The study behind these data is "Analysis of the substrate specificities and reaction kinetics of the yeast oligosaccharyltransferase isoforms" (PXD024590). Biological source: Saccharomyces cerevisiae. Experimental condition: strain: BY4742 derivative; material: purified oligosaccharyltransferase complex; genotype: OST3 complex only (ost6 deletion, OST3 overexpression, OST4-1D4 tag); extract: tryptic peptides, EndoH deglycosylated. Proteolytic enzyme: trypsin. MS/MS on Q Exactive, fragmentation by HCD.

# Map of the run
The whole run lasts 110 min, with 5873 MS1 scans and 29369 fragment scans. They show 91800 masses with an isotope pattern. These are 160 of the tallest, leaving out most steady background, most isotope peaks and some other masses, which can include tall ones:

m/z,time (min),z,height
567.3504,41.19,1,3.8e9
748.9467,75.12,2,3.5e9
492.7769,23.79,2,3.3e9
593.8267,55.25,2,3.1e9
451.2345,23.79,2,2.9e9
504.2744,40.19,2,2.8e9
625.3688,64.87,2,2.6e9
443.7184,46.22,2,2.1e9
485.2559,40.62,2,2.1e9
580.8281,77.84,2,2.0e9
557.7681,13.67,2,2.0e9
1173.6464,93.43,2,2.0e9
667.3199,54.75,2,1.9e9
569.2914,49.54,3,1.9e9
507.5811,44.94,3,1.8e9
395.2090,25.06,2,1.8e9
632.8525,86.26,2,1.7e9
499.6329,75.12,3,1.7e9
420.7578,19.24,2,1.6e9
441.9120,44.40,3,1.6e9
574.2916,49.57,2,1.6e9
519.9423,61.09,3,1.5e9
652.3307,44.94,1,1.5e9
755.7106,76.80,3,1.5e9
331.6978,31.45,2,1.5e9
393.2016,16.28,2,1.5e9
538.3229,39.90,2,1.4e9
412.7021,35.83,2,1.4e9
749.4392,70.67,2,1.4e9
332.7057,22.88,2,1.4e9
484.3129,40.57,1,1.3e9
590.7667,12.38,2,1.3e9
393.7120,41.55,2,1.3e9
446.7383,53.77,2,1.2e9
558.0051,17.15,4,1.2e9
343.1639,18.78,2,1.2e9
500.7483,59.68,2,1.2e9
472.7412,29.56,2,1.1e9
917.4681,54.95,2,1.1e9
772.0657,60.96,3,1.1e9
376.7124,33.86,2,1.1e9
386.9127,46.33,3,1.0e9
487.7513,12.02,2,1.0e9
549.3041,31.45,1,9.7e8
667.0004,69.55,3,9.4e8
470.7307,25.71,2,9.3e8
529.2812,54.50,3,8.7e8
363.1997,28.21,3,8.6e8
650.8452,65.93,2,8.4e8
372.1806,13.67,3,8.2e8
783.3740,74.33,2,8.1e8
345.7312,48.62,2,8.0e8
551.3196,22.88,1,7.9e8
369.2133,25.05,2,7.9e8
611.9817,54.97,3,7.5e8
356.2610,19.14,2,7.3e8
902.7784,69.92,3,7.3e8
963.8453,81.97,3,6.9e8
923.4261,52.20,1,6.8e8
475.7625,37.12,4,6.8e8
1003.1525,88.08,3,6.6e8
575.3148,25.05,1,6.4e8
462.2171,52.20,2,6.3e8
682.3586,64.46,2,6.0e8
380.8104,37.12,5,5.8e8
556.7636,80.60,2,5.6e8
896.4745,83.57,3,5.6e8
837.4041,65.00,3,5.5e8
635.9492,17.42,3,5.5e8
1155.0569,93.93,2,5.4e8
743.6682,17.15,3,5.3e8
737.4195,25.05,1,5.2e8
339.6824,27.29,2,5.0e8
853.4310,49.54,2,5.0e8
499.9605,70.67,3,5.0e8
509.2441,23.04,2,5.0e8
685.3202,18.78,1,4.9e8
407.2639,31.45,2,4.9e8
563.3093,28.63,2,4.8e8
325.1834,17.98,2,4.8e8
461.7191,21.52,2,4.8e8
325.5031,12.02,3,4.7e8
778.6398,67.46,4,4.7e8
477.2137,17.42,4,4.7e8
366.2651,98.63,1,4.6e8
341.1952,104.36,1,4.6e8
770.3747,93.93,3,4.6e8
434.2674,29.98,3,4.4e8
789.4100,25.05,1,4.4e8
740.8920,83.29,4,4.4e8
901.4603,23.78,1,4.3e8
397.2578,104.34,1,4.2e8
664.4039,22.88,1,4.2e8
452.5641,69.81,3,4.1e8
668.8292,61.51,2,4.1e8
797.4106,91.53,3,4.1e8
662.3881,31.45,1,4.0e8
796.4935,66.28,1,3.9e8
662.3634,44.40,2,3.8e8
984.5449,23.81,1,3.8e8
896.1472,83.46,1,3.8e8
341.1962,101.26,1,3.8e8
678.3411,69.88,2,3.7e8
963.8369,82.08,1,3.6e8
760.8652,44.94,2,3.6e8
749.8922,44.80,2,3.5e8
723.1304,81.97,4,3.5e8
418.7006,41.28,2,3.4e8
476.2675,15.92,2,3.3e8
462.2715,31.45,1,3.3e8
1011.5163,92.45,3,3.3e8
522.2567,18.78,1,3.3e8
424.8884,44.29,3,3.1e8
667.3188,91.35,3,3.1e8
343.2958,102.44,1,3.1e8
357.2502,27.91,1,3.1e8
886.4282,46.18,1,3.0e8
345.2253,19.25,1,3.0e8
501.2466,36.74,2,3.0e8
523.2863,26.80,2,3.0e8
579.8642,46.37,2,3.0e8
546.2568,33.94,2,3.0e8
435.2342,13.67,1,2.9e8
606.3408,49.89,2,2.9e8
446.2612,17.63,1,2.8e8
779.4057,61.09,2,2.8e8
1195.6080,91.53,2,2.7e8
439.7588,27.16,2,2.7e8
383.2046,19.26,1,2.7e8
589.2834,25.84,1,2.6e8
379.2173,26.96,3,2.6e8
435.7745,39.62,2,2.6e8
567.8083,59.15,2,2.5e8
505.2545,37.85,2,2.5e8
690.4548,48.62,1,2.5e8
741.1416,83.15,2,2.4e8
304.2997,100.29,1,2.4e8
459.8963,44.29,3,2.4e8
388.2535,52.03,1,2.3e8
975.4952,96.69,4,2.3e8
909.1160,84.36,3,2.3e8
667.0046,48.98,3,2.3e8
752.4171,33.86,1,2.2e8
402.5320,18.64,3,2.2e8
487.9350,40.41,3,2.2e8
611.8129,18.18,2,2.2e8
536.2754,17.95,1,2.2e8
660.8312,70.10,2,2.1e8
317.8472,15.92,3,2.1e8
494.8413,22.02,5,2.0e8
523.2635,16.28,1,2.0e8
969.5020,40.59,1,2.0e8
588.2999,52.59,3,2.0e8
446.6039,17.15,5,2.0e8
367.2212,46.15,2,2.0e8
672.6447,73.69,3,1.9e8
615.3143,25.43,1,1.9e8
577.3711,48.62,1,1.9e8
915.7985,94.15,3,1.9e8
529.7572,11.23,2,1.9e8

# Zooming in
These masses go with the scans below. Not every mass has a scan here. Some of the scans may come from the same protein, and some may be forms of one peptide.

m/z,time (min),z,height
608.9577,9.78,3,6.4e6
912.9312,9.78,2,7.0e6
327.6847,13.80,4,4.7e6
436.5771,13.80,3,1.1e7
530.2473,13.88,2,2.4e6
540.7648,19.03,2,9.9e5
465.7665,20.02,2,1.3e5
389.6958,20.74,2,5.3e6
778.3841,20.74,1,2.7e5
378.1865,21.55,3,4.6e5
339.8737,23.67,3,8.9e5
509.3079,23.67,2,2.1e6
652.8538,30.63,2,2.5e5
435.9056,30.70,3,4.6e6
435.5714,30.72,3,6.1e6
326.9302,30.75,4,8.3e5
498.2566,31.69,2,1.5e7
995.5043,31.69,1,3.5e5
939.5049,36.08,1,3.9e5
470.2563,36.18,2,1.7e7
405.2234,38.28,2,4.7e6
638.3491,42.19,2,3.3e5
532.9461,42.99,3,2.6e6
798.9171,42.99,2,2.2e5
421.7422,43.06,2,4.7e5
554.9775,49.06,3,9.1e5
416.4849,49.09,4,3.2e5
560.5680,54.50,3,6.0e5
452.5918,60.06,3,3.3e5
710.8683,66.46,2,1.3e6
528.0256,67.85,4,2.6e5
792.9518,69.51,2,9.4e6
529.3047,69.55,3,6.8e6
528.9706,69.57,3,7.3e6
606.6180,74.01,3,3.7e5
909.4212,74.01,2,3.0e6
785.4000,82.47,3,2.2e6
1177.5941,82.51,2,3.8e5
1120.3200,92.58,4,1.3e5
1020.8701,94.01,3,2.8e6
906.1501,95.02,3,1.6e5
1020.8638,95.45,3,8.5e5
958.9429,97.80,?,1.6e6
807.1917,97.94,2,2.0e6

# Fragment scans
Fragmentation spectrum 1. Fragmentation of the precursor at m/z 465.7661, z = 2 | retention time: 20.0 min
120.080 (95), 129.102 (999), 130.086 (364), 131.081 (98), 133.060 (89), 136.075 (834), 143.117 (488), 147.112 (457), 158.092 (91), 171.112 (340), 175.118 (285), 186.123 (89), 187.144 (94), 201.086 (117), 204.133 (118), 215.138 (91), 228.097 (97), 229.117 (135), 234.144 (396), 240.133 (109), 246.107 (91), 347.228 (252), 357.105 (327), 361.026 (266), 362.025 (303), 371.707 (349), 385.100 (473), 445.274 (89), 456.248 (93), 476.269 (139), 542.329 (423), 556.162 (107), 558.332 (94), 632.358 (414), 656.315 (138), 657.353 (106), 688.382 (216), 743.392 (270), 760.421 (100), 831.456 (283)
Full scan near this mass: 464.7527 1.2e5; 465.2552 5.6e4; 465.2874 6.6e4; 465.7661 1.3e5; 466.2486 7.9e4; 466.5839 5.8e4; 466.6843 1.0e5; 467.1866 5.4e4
Likeliest peptide: VAQGVEISK
Est. probability: 0.99
Alternative assignments: none
Source protein: Reticulon-like protein 1 (RTN1, Q04947)
Fragment assignments:
mz,ion
129.10,y1-H2O
143.12,a2
147.11,y1
632.36,y6
234.14,y2
130.09,y1-NH3
371.71,y7-H2O^2
171.11,b2
831.46,y8
743.39,y7-NH3
347.23,y3
476.27,y4
760.42,y7

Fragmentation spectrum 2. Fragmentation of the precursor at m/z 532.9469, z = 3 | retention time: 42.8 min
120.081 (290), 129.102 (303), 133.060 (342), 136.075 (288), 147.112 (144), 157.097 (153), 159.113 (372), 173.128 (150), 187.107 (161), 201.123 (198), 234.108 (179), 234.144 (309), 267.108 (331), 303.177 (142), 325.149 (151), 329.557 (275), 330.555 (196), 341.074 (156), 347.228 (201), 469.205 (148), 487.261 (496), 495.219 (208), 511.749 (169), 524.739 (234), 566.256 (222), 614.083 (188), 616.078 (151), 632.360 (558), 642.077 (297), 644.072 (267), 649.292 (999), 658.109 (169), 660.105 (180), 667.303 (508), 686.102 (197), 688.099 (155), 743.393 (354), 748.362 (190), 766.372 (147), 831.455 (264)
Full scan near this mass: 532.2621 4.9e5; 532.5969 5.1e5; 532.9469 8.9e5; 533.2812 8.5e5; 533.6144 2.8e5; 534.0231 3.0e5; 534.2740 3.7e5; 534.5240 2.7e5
Against scan 1, this peptide measures about 666.30 Da heavier. Recurring here: scan 1's y1, y2, y3, y6 and y8.
Likeliest peptide: HEIDATVAQGVEISK
Est. probability: 0.99
Alternative assignments: none
Source protein: Reticulon-like protein 1 (RTN1, Q04947)
Fragment assignments:
mz,ion
649.29,b6-H2O
632.36,y6
667.30,b6
487.26,y14^3
743.39,y7-NH3
267.11,b2
234.14,y2
129.10,y1-H2O
831.46,y8
566.26,b5
495.22,b4
347.23,y3
201.12,int TV
748.36,b7-H2O
511.75,b10^2
157.10,int GV
325.15,b6-H2O^2
173.13,int TV-CO
766.37,b7
147.11,y1

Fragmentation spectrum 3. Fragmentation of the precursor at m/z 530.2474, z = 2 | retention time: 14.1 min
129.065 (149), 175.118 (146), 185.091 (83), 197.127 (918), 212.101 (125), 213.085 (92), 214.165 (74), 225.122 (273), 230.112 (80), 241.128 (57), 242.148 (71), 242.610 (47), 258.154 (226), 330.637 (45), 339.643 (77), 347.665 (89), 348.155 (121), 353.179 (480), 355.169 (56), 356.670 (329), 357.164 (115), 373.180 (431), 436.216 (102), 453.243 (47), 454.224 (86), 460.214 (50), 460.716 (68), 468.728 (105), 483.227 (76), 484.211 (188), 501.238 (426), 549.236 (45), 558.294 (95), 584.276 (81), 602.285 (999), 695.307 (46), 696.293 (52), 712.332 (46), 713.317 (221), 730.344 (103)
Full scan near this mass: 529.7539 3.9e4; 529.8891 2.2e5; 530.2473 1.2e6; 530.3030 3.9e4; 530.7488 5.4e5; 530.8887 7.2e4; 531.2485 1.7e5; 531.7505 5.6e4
Likeliest peptide: no confident match

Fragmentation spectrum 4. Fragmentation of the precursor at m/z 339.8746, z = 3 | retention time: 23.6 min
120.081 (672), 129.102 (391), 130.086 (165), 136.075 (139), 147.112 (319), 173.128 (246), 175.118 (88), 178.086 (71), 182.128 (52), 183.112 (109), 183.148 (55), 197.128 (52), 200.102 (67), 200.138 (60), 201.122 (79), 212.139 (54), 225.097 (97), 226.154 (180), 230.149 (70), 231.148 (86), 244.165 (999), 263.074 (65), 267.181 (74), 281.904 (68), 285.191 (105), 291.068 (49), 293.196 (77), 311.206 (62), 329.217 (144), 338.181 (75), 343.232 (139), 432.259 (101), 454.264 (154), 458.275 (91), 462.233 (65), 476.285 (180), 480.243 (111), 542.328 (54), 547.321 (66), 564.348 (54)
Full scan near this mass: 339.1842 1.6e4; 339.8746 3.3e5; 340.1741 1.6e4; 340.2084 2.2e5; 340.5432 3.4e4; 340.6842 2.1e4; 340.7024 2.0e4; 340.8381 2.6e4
Likeliest peptide: KTVFAQVPK
Est. probability: 0.99
Alternative assignments: none
Source protein: Reticulon-like protein 1 (RTN1, Q04947)
Fragment assignments:
mz,ion
244.17,y2
120.08,imm F
129.10,y1-H2O
147.11,y1
173.13,int TV-CO
226.15,y2-H2O
476.29,b4
130.09,y1-NH3
454.26,y4-NH3
329.22,b3
343.23,y3
183.11,int TV-H2O
458.28,b4-H2O
201.12,int TV
230.15,b2
200.10,int AQ
547.32,b5
311.21,b3-H2O
542.33,y5
212.14,b2-H2O
197.13,int VP

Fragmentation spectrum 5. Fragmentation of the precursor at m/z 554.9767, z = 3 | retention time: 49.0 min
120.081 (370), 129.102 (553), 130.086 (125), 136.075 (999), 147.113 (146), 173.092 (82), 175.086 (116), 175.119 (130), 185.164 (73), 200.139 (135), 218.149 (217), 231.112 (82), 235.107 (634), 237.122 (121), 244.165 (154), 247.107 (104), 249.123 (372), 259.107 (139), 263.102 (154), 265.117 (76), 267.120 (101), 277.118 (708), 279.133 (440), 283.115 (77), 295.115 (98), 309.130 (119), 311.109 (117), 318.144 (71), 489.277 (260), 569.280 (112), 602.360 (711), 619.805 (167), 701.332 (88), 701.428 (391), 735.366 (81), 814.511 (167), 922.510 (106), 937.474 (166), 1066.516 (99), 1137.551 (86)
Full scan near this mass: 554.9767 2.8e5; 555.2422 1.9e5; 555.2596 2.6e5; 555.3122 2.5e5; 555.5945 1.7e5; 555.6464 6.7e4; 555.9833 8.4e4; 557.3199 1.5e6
Likeliest peptide: KTDFDKNLVLSNIR
Est. probability: 0.99
Alternative assignments: none
Source protein: Putative guanine nucleotide-exchange factor SED4 (SED4, P25365)
Fragment assignments:
mz,ion
602.36,y5
701.43,y6
120.08,imm F
489.28,y4
814.51,y7
175.12,y1
173.09,b3^2
735.37,b6

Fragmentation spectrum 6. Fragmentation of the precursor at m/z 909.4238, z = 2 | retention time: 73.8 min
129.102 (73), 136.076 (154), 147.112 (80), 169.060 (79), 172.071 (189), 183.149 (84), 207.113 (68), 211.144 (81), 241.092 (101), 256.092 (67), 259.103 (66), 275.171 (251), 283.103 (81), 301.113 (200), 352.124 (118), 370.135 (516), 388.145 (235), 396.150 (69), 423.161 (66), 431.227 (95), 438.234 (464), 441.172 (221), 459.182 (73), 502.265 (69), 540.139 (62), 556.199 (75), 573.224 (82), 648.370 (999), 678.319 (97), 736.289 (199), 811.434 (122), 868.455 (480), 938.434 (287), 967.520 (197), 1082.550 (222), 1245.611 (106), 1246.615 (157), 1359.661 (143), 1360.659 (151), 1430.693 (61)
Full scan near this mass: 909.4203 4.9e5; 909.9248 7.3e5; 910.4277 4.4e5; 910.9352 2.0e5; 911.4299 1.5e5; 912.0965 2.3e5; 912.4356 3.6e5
Likeliest peptide: (ac)-SGNSANYDVGYPIYGAK
Est. probability: 0.99
Alternative assignments: none
Source protein: Putative guanine nucleotide-exchange factor SED4 (SED4, P25365)
Fragment assignments:
mz,ion
648.37,y6
370.14,b4-H2O
868.46,y8
438.23,y4
275.17,y3
388.15,b4
1082.55,y10
441.17,b5-H2O
301.11,b3
736.29,b7
967.52,y9
172.07,int GN
1246.62,y11 M+1
136.08,imm Y
1360.66,y12 M+1
1359.66,y12
811.43,y7
1245.61,y11
241.09,int GNS-H2O
431.23,int GYPI
183.15,int PI-CO
573.22,b6
211.14,int PI
283.10,b3-H2O
147.11,y1
169.06,b2-H2O
556.20,b6-NH3
129.10,y1-H2O
459.18,b5
502.27,int PIYGA
259.10,int GNS
1430.69,y13

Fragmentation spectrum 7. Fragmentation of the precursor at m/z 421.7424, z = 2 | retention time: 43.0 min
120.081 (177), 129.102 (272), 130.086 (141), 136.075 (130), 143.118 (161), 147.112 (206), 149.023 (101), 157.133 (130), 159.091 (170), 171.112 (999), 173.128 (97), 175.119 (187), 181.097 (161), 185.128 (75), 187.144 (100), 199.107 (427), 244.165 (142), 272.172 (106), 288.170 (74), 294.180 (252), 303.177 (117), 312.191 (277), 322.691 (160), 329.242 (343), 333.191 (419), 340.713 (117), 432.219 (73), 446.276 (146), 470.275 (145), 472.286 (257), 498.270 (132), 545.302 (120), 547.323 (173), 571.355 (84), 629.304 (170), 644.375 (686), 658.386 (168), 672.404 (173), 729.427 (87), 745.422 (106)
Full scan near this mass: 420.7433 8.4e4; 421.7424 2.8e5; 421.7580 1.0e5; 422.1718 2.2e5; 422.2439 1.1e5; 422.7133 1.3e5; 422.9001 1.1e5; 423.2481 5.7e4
Likeliest peptide: PTPTLWK
Est. probability: 0.99
Alternative assignments: none
Source protein: Vacuolar basic amino acid transporter 4 (VBA4, Q04602)
Fragment assignments:
mz,ion
171.11,a2
644.38,y5
199.11,b2
333.19,y2
312.19,int PTL
129.10,y1-H2O
294.18,int PTL-H2O
147.11,y1
547.32,y4
159.09,imm W
181.10,b2-H2O
322.69,y5^2
446.28,y3
130.09,y1-NH3
498.27,int PTLW
745.42,y6

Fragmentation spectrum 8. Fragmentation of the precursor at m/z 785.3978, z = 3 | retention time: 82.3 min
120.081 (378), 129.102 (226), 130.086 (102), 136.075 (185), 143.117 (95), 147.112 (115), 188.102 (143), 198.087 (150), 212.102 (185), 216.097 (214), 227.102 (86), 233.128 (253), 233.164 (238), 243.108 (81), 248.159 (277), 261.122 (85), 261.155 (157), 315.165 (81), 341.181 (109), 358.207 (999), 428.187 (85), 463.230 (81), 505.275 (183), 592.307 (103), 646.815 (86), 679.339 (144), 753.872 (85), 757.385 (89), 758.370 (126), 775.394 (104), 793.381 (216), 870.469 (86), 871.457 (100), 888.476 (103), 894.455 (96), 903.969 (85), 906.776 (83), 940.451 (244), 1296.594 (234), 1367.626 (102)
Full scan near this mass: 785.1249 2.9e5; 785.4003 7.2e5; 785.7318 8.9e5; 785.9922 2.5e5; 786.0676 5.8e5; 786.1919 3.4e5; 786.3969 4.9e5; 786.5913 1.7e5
Likeliest peptide: FINEGTLLVAGGGGQFNSSFPNK
Est. probability: 0.99
Alternative assignments: none
Source protein: Putative guanine nucleotide-exchange factor SED4 (SED4, P25365)
Fragment assignments:
mz,ion
358.21,y3
120.08,imm F
940.45,y8
233.16,a2
1296.59,y13
129.10,y1-H2O
793.38,y7
212.10,int PN
505.28,y4
261.16,b2
679.34,y6
758.37,b7-NH3
147.11,y1
341.18,y3-NH3
775.39,b7
592.31,y5
888.48,b8
130.09,y1-NH3
1367.63,y14
871.46,b8-NH3
757.39,b7-H2O
870.47,b8-H2O
243.11,int GGQ

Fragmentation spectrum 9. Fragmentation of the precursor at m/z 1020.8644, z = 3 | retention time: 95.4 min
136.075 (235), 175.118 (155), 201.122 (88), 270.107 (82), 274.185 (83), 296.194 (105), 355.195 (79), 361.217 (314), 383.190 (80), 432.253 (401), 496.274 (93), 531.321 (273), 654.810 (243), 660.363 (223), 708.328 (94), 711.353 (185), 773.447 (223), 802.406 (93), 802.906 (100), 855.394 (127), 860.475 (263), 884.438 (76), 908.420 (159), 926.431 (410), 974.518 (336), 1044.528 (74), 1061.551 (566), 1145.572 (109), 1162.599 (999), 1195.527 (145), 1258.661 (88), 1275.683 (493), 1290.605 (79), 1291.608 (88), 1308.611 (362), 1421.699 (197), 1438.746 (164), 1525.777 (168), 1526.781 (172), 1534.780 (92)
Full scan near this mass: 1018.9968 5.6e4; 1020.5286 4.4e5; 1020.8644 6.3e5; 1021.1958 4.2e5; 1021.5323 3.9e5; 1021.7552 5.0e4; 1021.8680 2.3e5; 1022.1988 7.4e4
Likeliest peptide: EVNDLHFAPN(deam)GILLSYITSNSLEVASVR at M+1
Est. probability: 0.90
Alternative assignments: none
Source protein: Putative guanine nucleotide-exchange factor SED4 (SED4, P25365)
Fragment assignments:
mz,ion
1162.60,y11
1061.55,y10
1275.68,y12
926.43,b8
432.25,y4
1308.61,b12
974.52,y9
361.22,y3
531.32,y5
860.48,y8
654.81,b12^2
136.08,imm Y
773.45,y7
660.36,y6
1421.70,b13
711.35,b13^2
1526.78,y14 M+1
1525.78,y14
1438.75,y13
908.42,b8-H2O
175.12,y1
1195.53,b11
855.39,b7
1145.57,y11-NH3
802.91,b15-H2O^2 M+1
708.33,b6
802.41,b15-H2O^2
496.27,int PN(deam)GIL
1534.78,b14
1258.66,y12-NH3
1291.61,b12-H2O M+1
201.12,a2
274.19,y2
270.11,int PN(deam)G
383.19,int PN(deam)GI
1290.61,b12-H2O
1044.53,y10-NH3

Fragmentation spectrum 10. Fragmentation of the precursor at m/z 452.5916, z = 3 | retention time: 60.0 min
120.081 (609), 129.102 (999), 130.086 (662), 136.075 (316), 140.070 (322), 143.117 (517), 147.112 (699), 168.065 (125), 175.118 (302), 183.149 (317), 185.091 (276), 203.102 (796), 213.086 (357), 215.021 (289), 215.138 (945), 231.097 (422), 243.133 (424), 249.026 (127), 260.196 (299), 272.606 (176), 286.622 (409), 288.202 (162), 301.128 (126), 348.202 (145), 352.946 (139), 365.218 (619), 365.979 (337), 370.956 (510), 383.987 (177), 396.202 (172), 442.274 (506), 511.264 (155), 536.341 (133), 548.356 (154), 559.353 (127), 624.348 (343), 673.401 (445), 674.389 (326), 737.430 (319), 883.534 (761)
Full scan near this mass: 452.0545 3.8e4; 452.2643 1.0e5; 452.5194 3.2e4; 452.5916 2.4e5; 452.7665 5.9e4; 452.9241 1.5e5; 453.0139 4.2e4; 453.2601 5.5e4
Likeliest peptide: LETEPLHYLIK
Est. probability: 0.99
Alternative assignments: none
Source protein: SED5-binding protein 2 (SFB2, P53953)
Fragment assignments:
mz,ion
129.10,y1-H2O
215.14,a2
883.53,y7
147.11,y1
130.09,y1-NH3
442.27,y7^2
673.40,y5
243.13,b2
624.35,int PLHYL
737.43,int PLHYLI
136.08,imm Y
260.20,y2
511.26,int PLHY
348.20,int PLH
536.34,y4

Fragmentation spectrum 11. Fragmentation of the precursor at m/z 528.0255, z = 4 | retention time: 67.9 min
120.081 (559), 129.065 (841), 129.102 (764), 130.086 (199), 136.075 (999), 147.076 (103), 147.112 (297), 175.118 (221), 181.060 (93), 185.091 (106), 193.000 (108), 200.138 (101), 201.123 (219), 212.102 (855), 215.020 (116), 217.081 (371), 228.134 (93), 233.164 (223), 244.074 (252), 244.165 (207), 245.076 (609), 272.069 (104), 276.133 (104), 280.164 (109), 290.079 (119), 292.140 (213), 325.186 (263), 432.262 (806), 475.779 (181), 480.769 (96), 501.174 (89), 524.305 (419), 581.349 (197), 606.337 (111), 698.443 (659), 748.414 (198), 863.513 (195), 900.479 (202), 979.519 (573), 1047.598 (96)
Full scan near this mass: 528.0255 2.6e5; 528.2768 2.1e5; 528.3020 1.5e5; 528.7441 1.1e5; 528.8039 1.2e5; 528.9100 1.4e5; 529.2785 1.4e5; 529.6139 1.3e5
Likeliest peptide: EC(cam)PNIAGFIKPH(cam)IDEALK
Est. probability: 0.25
Alternative assignments: EC(cam)PNIAGFIKPHIDE(cam)ALK (0.05); something else (0.70)
Too few site-determining ions to place the modification firmly.
Source protein: Reticulon-like protein 1 (RTN1, Q04947), if the peptide is right
Fragment assignments (top candidate):
mz,ion
129.10,y1-H2O
979.52,y8
120.08,imm F
147.11,y1
130.09,y1-NH3
748.41,y13^2
290.08,b2
272.07,b2-H2O
501.17,b4

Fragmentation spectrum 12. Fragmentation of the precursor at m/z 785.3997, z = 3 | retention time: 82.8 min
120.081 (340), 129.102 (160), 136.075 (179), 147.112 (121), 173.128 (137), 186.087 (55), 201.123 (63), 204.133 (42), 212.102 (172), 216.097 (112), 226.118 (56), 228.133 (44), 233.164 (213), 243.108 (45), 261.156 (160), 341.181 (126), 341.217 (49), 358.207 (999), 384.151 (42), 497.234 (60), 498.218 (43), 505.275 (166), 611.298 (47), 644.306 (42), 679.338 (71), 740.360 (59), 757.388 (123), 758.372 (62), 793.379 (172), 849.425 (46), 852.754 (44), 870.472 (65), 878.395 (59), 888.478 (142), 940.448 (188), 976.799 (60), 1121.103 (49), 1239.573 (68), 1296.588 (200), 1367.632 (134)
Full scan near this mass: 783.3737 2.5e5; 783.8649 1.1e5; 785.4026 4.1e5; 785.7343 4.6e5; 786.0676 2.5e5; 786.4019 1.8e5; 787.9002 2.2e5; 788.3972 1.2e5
Same precursor as scan 8. The peaks in common include that scan's y1, y3, y4, y6, y7, y8, y13 and y14.
Likeliest peptide: FINEGTLLVAGGGGQFNSSFPNK
Est. probability: 0.99
Alternative assignments: none
Source protein: Putative guanine nucleotide-exchange factor SED4 (SED4, P25365)
Fragment assignments:
mz,ion
358.21,y3
120.08,imm F
233.16,a2
1296.59,y13
940.45,y8
793.38,y7
212.10,int PN
505.28,y4
129.10,y1-H2O
261.16,b2
888.48,b8
1367.63,y14
341.18,y3-NH3
757.39,b7-H2O
147.11,y1
679.34,y6
1239.57,y12
870.47,b8-H2O
758.37,b7-NH3
186.09,int GQ
341.22,int LVAG
243.11,int GGQ
228.13,int IN
644.31,b6-H2O

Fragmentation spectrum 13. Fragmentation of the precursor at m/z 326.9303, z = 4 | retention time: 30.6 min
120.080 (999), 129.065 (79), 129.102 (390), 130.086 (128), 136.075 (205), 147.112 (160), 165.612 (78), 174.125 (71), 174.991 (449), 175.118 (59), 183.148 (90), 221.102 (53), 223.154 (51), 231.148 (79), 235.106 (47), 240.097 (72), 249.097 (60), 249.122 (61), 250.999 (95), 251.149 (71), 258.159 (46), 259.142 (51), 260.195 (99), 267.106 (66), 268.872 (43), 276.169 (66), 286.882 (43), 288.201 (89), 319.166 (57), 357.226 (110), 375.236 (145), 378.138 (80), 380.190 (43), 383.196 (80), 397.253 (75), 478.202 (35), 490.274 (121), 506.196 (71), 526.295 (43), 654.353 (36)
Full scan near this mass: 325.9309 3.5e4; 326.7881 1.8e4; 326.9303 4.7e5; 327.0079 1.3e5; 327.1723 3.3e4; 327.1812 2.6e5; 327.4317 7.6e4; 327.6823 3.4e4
Likeliest peptide: KFVFEQEHLK
Est. probability: 0.99
Alternative assignments: none
Source protein: Putative guanine nucleotide-exchange factor SED4 (SED4, P25365)
Fragment assignments:
mz,ion
120.08,imm F
129.10,y1-H2O
147.11,y1
375.24,b3
130.09,y1-NH3
357.23,b3-H2O
260.20,y2
383.20,y6-H2O^2
397.25,y3
251.15,int HL
276.17,b2
267.11,int EH
249.10,int EH-H2O
319.17,y5-NH3^2
223.15,int HL-CO
259.14,b2-NH3
258.16,b2-H2O
526.30,y4
380.19,int EHL
654.35,y5

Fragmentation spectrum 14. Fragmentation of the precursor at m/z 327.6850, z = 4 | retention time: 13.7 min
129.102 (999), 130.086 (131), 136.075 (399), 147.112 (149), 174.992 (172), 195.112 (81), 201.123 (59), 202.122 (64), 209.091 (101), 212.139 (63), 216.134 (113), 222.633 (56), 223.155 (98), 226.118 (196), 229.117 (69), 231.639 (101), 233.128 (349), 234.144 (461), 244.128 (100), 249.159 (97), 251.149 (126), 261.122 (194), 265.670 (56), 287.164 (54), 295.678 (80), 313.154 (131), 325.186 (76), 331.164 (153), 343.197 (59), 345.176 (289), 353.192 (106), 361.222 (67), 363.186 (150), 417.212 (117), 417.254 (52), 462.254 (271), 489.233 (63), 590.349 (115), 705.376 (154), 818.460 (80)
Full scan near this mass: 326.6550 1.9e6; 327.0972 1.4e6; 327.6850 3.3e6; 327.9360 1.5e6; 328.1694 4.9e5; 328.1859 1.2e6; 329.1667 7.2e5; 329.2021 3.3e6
Likeliest peptide: TKPYLDKVESK
Est. probability: 0.99
Alternative assignments: none
Source protein: Reticulon-like protein 1 (RTN1, Q04947)
Fragment assignments:
mz,ion
129.10,y1-H2O
234.14,y2
136.08,imm Y
233.13,int PY-CO
345.18,y3-H2O
462.25,y4
261.12,int PY
705.38,y6
363.19,y3
147.11,y1
130.09,y1-NH3
590.35,y5
216.13,y2-H2O
353.19,y6^2
244.13,int DK
818.46,y7
295.68,y5^2
229.12,int LD
212.14,b2-H2O
489.23,int PYLD
201.12,int LD-CO
343.20,int DKV
287.16,y5-NH3^2

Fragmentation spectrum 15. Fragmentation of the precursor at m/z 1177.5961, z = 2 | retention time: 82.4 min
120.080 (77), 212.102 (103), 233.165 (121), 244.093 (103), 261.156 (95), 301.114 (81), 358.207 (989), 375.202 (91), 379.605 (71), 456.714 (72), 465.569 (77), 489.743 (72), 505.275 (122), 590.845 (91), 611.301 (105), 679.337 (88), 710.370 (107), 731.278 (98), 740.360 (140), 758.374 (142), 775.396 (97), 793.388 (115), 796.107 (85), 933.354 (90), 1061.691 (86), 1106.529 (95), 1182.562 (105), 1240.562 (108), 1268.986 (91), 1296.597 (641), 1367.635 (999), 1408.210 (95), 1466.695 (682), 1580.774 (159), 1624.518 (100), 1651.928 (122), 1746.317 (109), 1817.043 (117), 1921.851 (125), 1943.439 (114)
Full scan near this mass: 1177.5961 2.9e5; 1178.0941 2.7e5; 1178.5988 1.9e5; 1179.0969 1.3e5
Same neutral mass as scan 12, in a different charge state and at about the same time. Recurring here: scan 12's b2, y3, y4, y6, y7, y13 and y14.
Likeliest peptide: FINEGTLLVAGGGGQFNSSFPNK
Est. probability: 0.99
Alternative assignments: none
Source protein: Putative guanine nucleotide-exchange factor SED4 (SED4, P25365)
Fragment assignments:
mz,ion
1367.64,y14
358.21,y3
1466.70,y15
1296.60,y13
758.37,b7-NH3
505.28,y4
233.17,a2
793.39,y7
1182.56,y11
212.10,int PN
244.09,int NE
775.40,b7
261.16,b2
375.20,b3
679.34,y6
301.11,int NEG
120.08,imm F

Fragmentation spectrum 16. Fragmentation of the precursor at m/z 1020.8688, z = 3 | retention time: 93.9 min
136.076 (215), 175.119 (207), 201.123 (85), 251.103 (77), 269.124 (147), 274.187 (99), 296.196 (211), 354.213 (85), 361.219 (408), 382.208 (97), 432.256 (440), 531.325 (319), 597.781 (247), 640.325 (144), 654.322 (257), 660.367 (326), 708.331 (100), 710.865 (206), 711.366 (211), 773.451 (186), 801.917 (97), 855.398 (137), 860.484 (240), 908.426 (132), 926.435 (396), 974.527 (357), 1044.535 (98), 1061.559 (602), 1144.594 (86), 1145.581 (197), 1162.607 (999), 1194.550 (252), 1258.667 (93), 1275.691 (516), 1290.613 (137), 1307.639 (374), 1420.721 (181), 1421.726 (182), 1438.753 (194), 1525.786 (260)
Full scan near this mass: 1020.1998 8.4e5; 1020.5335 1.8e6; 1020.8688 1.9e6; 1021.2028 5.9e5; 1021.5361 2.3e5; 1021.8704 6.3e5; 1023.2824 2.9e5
Likeliest peptide: EVNDLHFAPNGILLSYITSNSLEVASVR at M+2
Est. probability: 0.99
Alternative assignments: none
Source protein: Putative guanine nucleotide-exchange factor SED4 (SED4, P25365)
Fragment assignments:
mz,ion
1162.61,y11
1061.56,y10
1275.69,y12
432.26,y4
361.22,y3
926.44,b8
1307.64,b12
974.53,y9
660.37,y6
531.33,y5
1525.79,y14
654.32,b12^2
1194.55,b11
597.78,b11^2
860.48,y8
136.08,imm Y
711.37,y13-NH3^2
175.12,y1
710.87,b13^2
1145.58,y11-NH3
1438.75,y13
773.45,y7
1421.73,y13-NH3
1420.72,b13
269.12,int PNG
1290.61,b12-NH3
855.40,b7
908.43,b8-H2O
708.33,b6
274.19,y2
1044.54,y10-NH3
801.92,b15-H2O^2
382.21,int PNGI
1258.67,y12-NH3
1144.59,y11-H2O
201.12,a2
251.10,int SY

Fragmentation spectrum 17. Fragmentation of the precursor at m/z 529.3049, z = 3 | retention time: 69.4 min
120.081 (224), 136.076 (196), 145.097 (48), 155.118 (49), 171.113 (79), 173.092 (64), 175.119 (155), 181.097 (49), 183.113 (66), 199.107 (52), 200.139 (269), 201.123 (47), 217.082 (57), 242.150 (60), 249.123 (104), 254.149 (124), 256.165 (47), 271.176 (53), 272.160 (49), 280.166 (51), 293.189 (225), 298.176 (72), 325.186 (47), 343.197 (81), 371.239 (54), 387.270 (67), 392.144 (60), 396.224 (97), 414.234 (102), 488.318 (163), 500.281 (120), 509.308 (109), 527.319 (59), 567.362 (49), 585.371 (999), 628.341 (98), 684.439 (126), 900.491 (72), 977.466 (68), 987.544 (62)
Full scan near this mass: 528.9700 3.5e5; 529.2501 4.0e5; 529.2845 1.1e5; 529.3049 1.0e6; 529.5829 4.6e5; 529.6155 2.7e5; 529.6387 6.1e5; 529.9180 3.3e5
Likeliest peptide: ATVAAIASSEVPTVIR at M+1
Est. probability: 0.99
Alternative assignments: none
Source protein: Putative guanine nucleotide-exchange factor SED4 (SED4, P25365)
Fragment assignments:
mz,ion
585.37,y5
293.19,y5^2
488.32,y4
175.12,y1
684.44,y6
254.15,b3-H2O
509.31,b6-H2O
414.23,b5
396.22,b5-H2O
343.20,b4
171.11,int VA
298.18,int VPT
387.27,y3
183.11,int TV-H2O
173.09,b2
987.54,y9
242.15,int VAA
527.32,b6
217.08,int SE
271.18,y2-NH3
199.11,int PT
280.17,int VPT-H2O
567.36,y5-H2O
181.10,int PT-H2O
272.16,b3
145.10,a2
325.19,b4-H2O
201.12,int TV
256.17,int AAI

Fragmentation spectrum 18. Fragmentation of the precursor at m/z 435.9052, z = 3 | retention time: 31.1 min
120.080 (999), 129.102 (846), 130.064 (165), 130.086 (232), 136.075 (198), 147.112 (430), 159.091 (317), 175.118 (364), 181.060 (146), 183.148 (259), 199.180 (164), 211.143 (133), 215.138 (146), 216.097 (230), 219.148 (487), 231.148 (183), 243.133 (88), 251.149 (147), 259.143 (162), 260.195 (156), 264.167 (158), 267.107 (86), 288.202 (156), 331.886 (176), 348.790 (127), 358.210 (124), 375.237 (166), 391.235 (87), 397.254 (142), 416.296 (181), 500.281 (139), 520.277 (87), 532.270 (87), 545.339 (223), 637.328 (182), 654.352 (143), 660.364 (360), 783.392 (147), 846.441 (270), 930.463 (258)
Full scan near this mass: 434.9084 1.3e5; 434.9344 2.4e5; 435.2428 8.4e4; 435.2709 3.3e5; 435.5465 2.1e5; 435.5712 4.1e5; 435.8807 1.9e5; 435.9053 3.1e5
Likeliest peptide: KFVFEQEHLK at M+1
Est. probability: 0.99
Alternative assignments: none
Source protein: Putative guanine nucleotide-exchange factor SED4 (SED4, P25365)
Fragment assignments:
mz,ion
120.08,imm F
129.10,y1-H2O
147.11,y1
930.46,y7
130.09,y1-NH3
637.33,y5-NH3
375.24,b3
259.14,b2-NH3
260.20,y2
783.39,y6
654.35,y5
397.25,y3
358.21,b3-NH3

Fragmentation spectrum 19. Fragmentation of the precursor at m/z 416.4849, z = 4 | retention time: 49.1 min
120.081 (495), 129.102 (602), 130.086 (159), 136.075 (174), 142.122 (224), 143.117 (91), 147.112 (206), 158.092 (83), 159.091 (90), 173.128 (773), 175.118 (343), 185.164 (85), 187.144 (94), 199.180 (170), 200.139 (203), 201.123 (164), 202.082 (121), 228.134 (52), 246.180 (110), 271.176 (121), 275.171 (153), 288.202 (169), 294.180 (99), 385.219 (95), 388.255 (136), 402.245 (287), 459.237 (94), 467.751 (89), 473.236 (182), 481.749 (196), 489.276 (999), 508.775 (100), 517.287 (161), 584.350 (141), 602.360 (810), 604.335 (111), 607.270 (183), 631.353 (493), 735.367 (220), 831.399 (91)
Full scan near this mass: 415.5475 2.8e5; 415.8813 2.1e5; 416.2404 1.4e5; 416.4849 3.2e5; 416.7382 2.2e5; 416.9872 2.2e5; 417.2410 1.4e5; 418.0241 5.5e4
Same neutral mass as scan 5, at another charge and at about the same time. Shared peaks include scan 5's b6, y1, y4 and y5.
Likeliest peptide: KTDFDKNLVLSNIR
Est. probability: 0.99
Alternative assignments: none
Source protein: Putative guanine nucleotide-exchange factor SED4 (SED4, P25365)
Fragment assignments:
mz,ion
489.28,y4
602.36,y5
173.13,int LS-CO
120.08,imm F
175.12,y1
402.25,y3
735.37,b6
200.14,int NL-CO
481.75,b8^2
607.27,b5
473.24,b8-NH3^2
288.20,y2
201.12,int LS
584.35,y5-H2O
271.18,y2-NH3
202.08,int SN
385.22,y3-NH3
831.40,b7-H2O
158.09,y1-NH3
228.13,int NL

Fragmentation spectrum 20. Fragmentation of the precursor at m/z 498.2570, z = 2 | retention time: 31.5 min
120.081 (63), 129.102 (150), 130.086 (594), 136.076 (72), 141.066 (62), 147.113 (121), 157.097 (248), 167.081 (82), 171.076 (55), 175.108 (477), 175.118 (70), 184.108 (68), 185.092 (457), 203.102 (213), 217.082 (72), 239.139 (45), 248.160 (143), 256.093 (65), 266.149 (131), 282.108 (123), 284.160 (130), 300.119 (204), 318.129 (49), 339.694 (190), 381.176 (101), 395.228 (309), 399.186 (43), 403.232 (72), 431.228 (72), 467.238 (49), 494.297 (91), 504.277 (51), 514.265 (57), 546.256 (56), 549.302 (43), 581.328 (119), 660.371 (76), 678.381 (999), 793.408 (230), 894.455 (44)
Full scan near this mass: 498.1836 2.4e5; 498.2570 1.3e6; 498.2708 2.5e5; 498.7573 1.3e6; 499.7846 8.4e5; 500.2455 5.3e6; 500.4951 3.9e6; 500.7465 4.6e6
Likeliest peptide: TTDPSVFTK
Est. probability: 0.99
Alternative assignments: none
Source protein: Putative guanine nucleotide-exchange factor SED4 (SED4, P25365)
Fragment assignments:
mz,ion
678.38,y6
130.09,y1-NH3
175.11,a2
185.09,b2-H2O
395.23,y3
793.41,y7
203.10,b2
300.12,b3-H2O
339.69,y6^2
129.10,y1-H2O
248.16,y2
266.15,int PSV-H2O
284.16,int PSV
147.11,y1
581.33,y5
494.30,y4
660.37,y6-H2O
217.08,int TD
431.23,int PSVF
120.08,imm F
318.13,b3
239.14,y4-NH3^2
894.46,y8
399.19,int DPSV

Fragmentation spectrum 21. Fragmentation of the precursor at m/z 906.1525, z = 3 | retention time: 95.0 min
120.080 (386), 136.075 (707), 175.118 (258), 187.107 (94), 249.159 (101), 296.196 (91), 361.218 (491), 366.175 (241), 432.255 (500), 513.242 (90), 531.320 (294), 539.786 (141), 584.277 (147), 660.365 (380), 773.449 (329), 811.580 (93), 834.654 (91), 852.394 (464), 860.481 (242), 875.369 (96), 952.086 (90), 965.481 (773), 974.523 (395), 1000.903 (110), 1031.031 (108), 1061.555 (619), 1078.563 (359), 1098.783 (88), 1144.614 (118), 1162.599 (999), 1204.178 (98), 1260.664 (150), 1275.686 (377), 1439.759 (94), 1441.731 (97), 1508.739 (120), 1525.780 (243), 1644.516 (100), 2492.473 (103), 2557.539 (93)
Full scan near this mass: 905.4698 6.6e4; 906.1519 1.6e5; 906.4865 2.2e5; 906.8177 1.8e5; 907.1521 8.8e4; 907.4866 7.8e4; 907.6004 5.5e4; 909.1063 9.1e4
Likeliest peptide: DLHFAPNGILLSYITSNSLEVASVR
Est. probability: 0.99
Alternative assignments: none
Source protein: Putative guanine nucleotide-exchange factor SED4 (SED4, P25365)
Fragment assignments:
mz,ion
1162.60,y11
965.48,b9
136.08,imm Y
1061.56,y10
432.26,y4
361.22,y3
852.39,b8
974.52,y9
120.08,imm F
660.37,y6
1275.69,y12
1078.56,b10
773.45,y7
531.32,y5
175.12,y1
1525.78,y14
860.48,y8
366.18,b3
1260.66,b12-H2O
584.28,b5
539.79,b10^2
1441.73,b13
187.11,int SV
513.24,b4

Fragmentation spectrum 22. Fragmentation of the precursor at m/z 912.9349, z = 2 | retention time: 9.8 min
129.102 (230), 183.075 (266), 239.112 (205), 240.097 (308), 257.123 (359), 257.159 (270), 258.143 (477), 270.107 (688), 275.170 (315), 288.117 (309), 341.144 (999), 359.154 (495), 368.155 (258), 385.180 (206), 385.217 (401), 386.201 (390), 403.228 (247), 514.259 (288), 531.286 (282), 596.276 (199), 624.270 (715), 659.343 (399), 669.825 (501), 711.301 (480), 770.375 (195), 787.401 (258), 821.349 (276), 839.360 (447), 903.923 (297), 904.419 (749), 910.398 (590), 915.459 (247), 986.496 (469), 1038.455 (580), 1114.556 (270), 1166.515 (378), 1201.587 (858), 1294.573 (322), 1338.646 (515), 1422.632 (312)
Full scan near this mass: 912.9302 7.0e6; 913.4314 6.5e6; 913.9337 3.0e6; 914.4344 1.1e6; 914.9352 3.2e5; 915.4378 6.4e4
Likeliest peptide: (ac)-SASAQHSQAQQQQQQK
Est. probability: 0.99
Alternative assignments: none
Source protein: Reticulon-like protein 1 (RTN1, Q04947)
Fragment assignments:
mz,ion
341.14,b4-H2O
1201.59,y10
904.42,precursor-NH3^2
624.27,b6
270.11,b3-H2O
910.40,b9
1038.46,b10
1338.65,y11
669.83,y11^2
359.15,b4
711.30,b7
258.14,y2-NH3
986.50,y8
839.36,b8
385.22,y3-H2O
659.34,y5
386.20,y3-NH3
1166.52,b11
257.12,int QQ
1294.57,b12
275.17,y2
1422.63,b13
288.12,b3
903.92,precursor-H2O^2
514.26,y4-NH3
531.29,y4
821.35,b8-H2O
1114.56,y9
257.16,y2-H2O
183.08,b2-H2O
787.40,y6
403.23,y3
915.46,y7
129.10,y1-H2O
385.18,int QQQ
596.28,a6
770.38,y6-NH3

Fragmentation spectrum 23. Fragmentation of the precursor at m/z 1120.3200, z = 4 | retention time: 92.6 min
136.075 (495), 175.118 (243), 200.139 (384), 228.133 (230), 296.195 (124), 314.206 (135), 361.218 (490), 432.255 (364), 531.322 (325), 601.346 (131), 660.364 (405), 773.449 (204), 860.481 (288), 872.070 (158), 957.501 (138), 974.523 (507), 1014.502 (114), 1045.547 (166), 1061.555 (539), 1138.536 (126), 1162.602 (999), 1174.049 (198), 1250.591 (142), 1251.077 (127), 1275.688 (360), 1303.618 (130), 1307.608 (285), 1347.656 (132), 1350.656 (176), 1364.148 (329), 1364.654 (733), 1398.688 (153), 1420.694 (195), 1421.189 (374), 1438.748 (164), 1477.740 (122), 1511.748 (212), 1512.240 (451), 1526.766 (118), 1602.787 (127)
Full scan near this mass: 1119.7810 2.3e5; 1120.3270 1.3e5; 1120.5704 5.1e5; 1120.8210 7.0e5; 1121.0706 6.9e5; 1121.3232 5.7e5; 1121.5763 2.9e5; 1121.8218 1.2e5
Relative to scan 21, this peptide measures about 1761.82 Da heavier. Shared peaks include scan 21's y5, y6, y7, y8, y9, y10, y11 and y12.
Likeliest peptide: NLTENYEIETGREVNDLHFAPNGILLSYITSNSLEVASVR
Est. probability: 0.90
Alternative assignments: none
Source protein: Putative guanine nucleotide-exchange factor SED4 (SED4, P25365)
Fragment assignments:
mz,ion
1162.60,y11
1364.65,b24^2 M+1
1061.56,y10
974.52,y9
136.08,imm Y
361.22,y3
1512.24,b27-NH3^2
660.36,y6
200.14,a2
432.26,y4
1275.69,y12
1364.15,b24^2
531.32,y5
860.48,y8
1307.61,b23^2
175.12,y1
228.13,b2
1511.75,b27-H2O^2
773.45,y7
1438.75,y13
872.07,b23^3
957.50,y9-NH3
314.21,int LLS
296.20,int LLS-H2O

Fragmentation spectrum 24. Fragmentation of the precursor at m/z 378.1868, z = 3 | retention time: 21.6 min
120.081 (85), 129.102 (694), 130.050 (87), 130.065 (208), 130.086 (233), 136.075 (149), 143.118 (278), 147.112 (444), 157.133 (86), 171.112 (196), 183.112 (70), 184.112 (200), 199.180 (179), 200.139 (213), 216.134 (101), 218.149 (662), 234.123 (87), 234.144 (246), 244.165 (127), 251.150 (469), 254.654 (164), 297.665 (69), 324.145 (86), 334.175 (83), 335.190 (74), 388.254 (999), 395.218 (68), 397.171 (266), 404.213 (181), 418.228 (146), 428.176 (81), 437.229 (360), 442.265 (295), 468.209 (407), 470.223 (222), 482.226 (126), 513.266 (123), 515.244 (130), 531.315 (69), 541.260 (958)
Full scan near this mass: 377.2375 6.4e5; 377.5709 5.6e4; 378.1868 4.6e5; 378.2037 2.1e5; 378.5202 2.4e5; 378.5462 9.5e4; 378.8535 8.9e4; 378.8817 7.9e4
Likeliest peptide: LHWVESM(ox)SK
Est. probability: 0.99
Alternative assignments: none
Source protein: V-type proton ATPase subunit a, vacuolar isoform (VPH1, P32563)
Fragment assignments:
mz,ion
129.10,y1-H2O
251.15,b2
147.11,y1
468.21,y4
437.23,b3
234.14,y2
130.09,y1-NH3
404.21,y4-CH4SO
216.13,y2-H2O

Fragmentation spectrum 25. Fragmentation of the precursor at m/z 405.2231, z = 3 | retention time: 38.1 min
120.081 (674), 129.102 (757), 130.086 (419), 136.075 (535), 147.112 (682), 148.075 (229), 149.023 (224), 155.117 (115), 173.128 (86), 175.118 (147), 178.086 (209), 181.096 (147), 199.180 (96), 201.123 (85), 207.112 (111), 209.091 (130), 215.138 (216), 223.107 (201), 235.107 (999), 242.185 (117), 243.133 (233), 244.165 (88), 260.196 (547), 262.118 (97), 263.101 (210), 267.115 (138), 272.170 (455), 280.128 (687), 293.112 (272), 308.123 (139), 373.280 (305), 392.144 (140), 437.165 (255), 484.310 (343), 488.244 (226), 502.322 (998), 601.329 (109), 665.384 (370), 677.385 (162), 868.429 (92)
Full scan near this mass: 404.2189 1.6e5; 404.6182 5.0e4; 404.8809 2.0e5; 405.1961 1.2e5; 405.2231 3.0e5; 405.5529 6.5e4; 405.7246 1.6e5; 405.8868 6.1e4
Likeliest peptide: no peptide assigned

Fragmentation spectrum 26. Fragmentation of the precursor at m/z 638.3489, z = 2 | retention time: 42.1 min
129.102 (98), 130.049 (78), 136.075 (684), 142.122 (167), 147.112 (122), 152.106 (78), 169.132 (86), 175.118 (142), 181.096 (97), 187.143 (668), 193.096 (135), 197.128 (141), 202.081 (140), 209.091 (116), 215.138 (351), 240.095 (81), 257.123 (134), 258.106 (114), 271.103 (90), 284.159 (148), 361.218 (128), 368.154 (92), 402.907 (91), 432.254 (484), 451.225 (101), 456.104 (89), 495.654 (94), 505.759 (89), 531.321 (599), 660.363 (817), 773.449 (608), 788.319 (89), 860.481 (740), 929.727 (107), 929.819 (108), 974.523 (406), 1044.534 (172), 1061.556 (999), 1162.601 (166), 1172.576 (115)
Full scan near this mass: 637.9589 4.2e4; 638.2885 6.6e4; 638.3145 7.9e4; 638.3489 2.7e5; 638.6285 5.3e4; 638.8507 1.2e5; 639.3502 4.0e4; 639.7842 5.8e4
Compared with scan 21, the neutral mass is about 1440.75 Da lighter. Recurring here: scan 21's y4, y5, y6, y7, y8, y9, y10 and y11.
Likeliest peptide: ITSNSLEVASVR
Est. probability: 0.99
Alternative assignments: none
Source protein: Putative guanine nucleotide-exchange factor SED4 (SED4, P25365)
Fragment assignments:
mz,ion
1061.56,y10
660.36,y6
860.48,y8
187.14,a2
773.45,y7
531.32,y5
432.25,y4
974.52,y9
215.14,b2
1044.53,y10-NH3
1162.60,y11
284.16,b3-H2O
175.12,y1
197.13,b2-H2O
202.08,int SN
361.22,y3

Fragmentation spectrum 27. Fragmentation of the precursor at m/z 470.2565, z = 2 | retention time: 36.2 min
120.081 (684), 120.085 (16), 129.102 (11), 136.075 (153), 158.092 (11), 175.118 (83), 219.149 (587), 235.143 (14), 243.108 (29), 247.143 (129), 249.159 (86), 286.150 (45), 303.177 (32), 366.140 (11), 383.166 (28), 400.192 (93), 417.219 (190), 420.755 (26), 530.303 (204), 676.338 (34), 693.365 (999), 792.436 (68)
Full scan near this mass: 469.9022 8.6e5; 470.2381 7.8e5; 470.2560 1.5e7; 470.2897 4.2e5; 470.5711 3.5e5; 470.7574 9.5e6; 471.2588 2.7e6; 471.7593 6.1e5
Likeliest peptide: FVYINQR
Est. probability: 0.99
Alternative assignments: none
Source protein: Putative guanine nucleotide-exchange factor SED4 (SED4, P25365)
Fragment assignments:
mz,ion
693.37,y5
120.08,imm F
219.15,a2
530.30,y4
417.22,y3
136.08,imm Y
247.14,b2
400.19,y3-NH3
175.12,y1
792.44,y6
286.15,y2-NH3
676.34,y5-NH3
303.18,y2
243.11,int NQ
158.09,y1-NH3

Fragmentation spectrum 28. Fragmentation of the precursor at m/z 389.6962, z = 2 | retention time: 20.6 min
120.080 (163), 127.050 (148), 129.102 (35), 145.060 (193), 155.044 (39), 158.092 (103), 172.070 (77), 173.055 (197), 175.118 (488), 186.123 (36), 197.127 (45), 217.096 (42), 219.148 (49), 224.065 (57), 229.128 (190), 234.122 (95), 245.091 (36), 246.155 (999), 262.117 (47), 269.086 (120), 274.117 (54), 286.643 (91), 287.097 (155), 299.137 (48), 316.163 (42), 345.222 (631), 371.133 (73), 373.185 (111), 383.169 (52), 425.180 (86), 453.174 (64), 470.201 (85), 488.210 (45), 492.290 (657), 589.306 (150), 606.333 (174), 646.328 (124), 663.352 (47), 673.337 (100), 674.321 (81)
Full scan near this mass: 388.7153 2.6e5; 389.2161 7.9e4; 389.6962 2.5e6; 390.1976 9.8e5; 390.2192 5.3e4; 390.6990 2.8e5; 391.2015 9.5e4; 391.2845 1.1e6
Likeliest peptide: DGNFVAR
Est. probability: 0.99
Alternative assignments: none
Source protein: Putative guanine nucleotide-exchange factor SED4 (SED4, P25365)
Fragment assignments:
mz,ion
246.16,y2
492.29,y4
345.22,y3
175.12,y1
173.06,b2
145.06,a2
229.13,y2-NH3
606.33,y5
120.08,imm F
287.10,b3
589.31,y5-NH3
646.33,y6-NH3
269.09,b3-H2O
158.09,y1-NH3
234.12,int NF-CO
172.07,int GN
663.35,y6
262.12,int NF
155.04,b2-H2O

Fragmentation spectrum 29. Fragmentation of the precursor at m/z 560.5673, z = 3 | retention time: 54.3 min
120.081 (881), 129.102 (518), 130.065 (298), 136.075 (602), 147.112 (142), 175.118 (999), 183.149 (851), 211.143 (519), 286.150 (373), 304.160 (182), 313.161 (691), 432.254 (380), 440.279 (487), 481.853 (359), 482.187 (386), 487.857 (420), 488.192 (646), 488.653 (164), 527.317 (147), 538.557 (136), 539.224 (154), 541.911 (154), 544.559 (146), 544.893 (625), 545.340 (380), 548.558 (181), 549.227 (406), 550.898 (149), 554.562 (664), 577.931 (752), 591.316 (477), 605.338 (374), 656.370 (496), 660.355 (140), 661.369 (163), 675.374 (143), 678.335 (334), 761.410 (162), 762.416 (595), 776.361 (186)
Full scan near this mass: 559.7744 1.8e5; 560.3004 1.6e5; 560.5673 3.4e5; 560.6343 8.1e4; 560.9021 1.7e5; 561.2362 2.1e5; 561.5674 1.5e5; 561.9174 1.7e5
Likeliest peptide: unknown

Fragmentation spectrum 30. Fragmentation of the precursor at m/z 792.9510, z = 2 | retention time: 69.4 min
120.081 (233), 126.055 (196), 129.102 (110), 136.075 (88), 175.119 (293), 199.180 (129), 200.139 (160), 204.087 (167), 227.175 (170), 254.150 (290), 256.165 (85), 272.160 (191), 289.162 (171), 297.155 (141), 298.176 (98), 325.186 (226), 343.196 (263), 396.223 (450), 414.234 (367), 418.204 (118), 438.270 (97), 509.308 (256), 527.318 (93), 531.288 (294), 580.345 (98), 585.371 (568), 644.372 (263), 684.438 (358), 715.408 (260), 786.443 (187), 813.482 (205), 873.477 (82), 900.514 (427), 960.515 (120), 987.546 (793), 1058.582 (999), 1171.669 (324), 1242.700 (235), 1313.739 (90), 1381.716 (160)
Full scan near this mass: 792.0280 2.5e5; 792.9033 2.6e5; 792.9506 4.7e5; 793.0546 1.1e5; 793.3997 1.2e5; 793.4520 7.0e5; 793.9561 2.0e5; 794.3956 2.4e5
Likeliest peptide: ATVAAIASSEVPTVIR
Est. probability: 0.99
Alternative assignments: none
Source protein: Putative guanine nucleotide-exchange factor SED4 (SED4, P25365)
Fragment assignments:
mz,ion
1058.58,y10
987.55,y9
585.37,y5
396.22,b5-H2O
900.51,y8
414.23,b5
684.44,y6
1171.67,y11
175.12,y1
254.15,b3-H2O
343.20,b4
509.31,b6-H2O
1242.70,y12
325.19,b4-H2O
813.48,y7
272.16,b3
298.18,int VPT
580.35,b7-H2O
527.32,b6
1313.74,y13
256.17,int AAI

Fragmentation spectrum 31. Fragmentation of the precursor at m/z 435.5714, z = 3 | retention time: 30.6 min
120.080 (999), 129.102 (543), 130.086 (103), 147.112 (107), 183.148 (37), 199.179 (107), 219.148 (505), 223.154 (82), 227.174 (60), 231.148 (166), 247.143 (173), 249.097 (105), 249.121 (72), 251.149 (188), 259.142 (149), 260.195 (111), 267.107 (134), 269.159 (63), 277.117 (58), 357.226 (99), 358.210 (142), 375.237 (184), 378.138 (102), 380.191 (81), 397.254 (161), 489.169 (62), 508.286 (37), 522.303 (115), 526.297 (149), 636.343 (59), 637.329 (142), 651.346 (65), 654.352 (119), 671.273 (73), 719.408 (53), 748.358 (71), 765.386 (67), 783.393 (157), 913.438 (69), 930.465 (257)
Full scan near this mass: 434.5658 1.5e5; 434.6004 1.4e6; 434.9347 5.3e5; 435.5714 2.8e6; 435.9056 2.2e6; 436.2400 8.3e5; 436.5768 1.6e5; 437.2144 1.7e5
The same neutral mass as scan 13, at another charge and at about the same time. Shared peaks include that scan's b3, y1, y2, y3, y4 and y5.
Likeliest peptide: KFVFEQEHLK
Est. probability: 0.99
Alternative assignments: none
Source protein: Putative guanine nucleotide-exchange factor SED4 (SED4, P25365)
Fragment assignments:
mz,ion
120.08,imm F
129.10,y1-H2O
219.15,int FV-CO
930.47,y7
251.15,int HL
375.24,b3
247.14,int FV
397.25,y3
783.39,y6
526.30,y4
259.14,b2-NH3
358.21,b3-NH3
637.33,y5-NH3
267.11,int EH
654.35,y5
522.30,b4
260.20,y2
147.11,y1
249.10,int EH-H2O
130.09,y1-NH3
357.23,b3-H2O
223.15,int HL-CO
380.19,int EHL
249.12,int FE-CO
913.44,y7-NH3
765.39,y6-H2O
651.35,b5
636.34,y5-H2O
277.12,int FE
508.29,y4-H2O

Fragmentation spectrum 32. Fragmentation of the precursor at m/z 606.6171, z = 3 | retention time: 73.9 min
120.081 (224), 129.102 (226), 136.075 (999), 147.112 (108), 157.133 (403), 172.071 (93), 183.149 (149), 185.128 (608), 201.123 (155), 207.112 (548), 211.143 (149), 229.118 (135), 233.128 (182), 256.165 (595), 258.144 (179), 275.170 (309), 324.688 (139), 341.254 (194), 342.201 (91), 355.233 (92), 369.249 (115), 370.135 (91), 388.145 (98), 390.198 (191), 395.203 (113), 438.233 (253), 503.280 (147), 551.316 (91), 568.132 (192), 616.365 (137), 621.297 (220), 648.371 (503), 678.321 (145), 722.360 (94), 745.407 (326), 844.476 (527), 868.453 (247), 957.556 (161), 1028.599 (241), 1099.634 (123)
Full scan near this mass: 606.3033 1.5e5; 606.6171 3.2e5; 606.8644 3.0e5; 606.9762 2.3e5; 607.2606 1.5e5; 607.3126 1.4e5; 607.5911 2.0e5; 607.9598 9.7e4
Same neutral mass as scan 6, in a different charge state and at about the same time. Shared peaks include scan 6's b4, y1, y3, y4, y6 and y8.
Likeliest peptide: (ac)-SGNSANYDVGYPIYGAK
Est. probability: 0.90
Alternative assignments: none
Source protein: Putative guanine nucleotide-exchange factor SED4 (SED4, P25365)
Fragment assignments:
mz,ion
136.08,imm Y
648.37,y6
275.17,y3
438.23,y4
868.45,y8
129.10,y1-H2O
258.14,y3-NH3
201.12,y2-NH3
324.69,y6^2
147.11,y1
388.15,b4
551.32,y5
370.14,b4-H2O

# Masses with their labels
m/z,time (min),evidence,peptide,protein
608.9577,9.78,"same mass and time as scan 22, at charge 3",(ac)-SASAQHSQAQQQQQQK,RTN1
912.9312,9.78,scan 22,(ac)-SASAQHSQAQQQQQQK,RTN1
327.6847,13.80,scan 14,TKPYLDKVESK,RTN1
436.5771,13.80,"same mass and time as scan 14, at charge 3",TKPYLDKVESK,RTN1
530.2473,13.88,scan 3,unlabelled,-
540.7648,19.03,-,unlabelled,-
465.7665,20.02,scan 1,VAQGVEISK,RTN1
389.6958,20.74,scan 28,DGNFVAR,SED4
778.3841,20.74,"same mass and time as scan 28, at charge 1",DGNFVAR,SED4
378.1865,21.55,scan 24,LHWVESM(ox)SK,VPH1
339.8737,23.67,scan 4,KTVFAQVPK,RTN1
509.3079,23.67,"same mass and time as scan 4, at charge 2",KTVFAQVPK,RTN1
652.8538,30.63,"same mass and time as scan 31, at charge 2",KFVFEQEHLK,SED4
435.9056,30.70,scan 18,KFVFEQEHLK at M+1,SED4
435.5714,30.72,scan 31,KFVFEQEHLK,SED4
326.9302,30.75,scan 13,KFVFEQEHLK,SED4
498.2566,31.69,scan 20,TTDPSVFTK,SED4
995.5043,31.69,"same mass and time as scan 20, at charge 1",TTDPSVFTK,SED4
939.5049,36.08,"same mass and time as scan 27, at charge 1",FVYINQR,SED4
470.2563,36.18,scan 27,FVYINQR,SED4
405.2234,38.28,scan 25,unlabelled,-
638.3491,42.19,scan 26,ITSNSLEVASVR,SED4
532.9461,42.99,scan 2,HEIDATVAQGVEISK,RTN1
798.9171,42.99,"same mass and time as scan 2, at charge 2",HEIDATVAQGVEISK,RTN1
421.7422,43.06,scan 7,PTPTLWK,VBA4
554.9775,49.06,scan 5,KTDFDKNLVLSNIR,SED4
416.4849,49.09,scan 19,KTDFDKNLVLSNIR,SED4
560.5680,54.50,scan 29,unlabelled,-
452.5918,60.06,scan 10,LETEPLHYLIK,SFB2
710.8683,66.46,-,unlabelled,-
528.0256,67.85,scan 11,EC(cam)PNIAGFIKPH(cam)IDEALK (only a guess),"RTN1, if the peptide is right"
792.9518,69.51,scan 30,ATVAAIASSEVPTVIR,SED4
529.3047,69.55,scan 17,ATVAAIASSEVPTVIR at M+1,SED4
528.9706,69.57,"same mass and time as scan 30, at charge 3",ATVAAIASSEVPTVIR,SED4
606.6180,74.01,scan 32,(ac)-SGNSANYDVGYPIYGAK,SED4
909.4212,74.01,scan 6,(ac)-SGNSANYDVGYPIYGAK,SED4
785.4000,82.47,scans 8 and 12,FINEGTLLVAGGGGQFNSSFPNK,SED4
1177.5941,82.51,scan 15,FINEGTLLVAGGGGQFNSSFPNK,SED4
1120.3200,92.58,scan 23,NLTENYEIETGREVNDLHFAPNGILLSYITSNSLEVASVR,SED4
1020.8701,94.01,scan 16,EVNDLHFAPNGILLSYITSNSLEVASVR at M+2,SED4
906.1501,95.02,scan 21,DLHFAPNGILLSYITSNSLEVASVR,SED4
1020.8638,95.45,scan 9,EVNDLHFAPN(deam)GILLSYITSNSLEVASVR at M+1,SED4
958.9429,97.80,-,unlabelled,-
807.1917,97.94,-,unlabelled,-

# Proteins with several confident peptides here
- Scans 1, 2, 4, 14 and 22: 5 peptides of Reticulon-like protein 1 (RTN1, Q04947). These scans cover residues 2-17, 117-125, 169-183 and 197-207 of its 295 residues. Scan 11 may belong here too.
- Scans 5, 6, 8, 9, 12, 13, 15, 16, 17, 18, 19, 20, 21, 23, 26, 27, 28, 30, 31 and 32: 12 peptides of Putative guanine nucleotide-exchange factor SED4 (SED4, P25365). These scans cover residues 2-41, 102-111, 121-152 and 158-218 of its 1065 residues.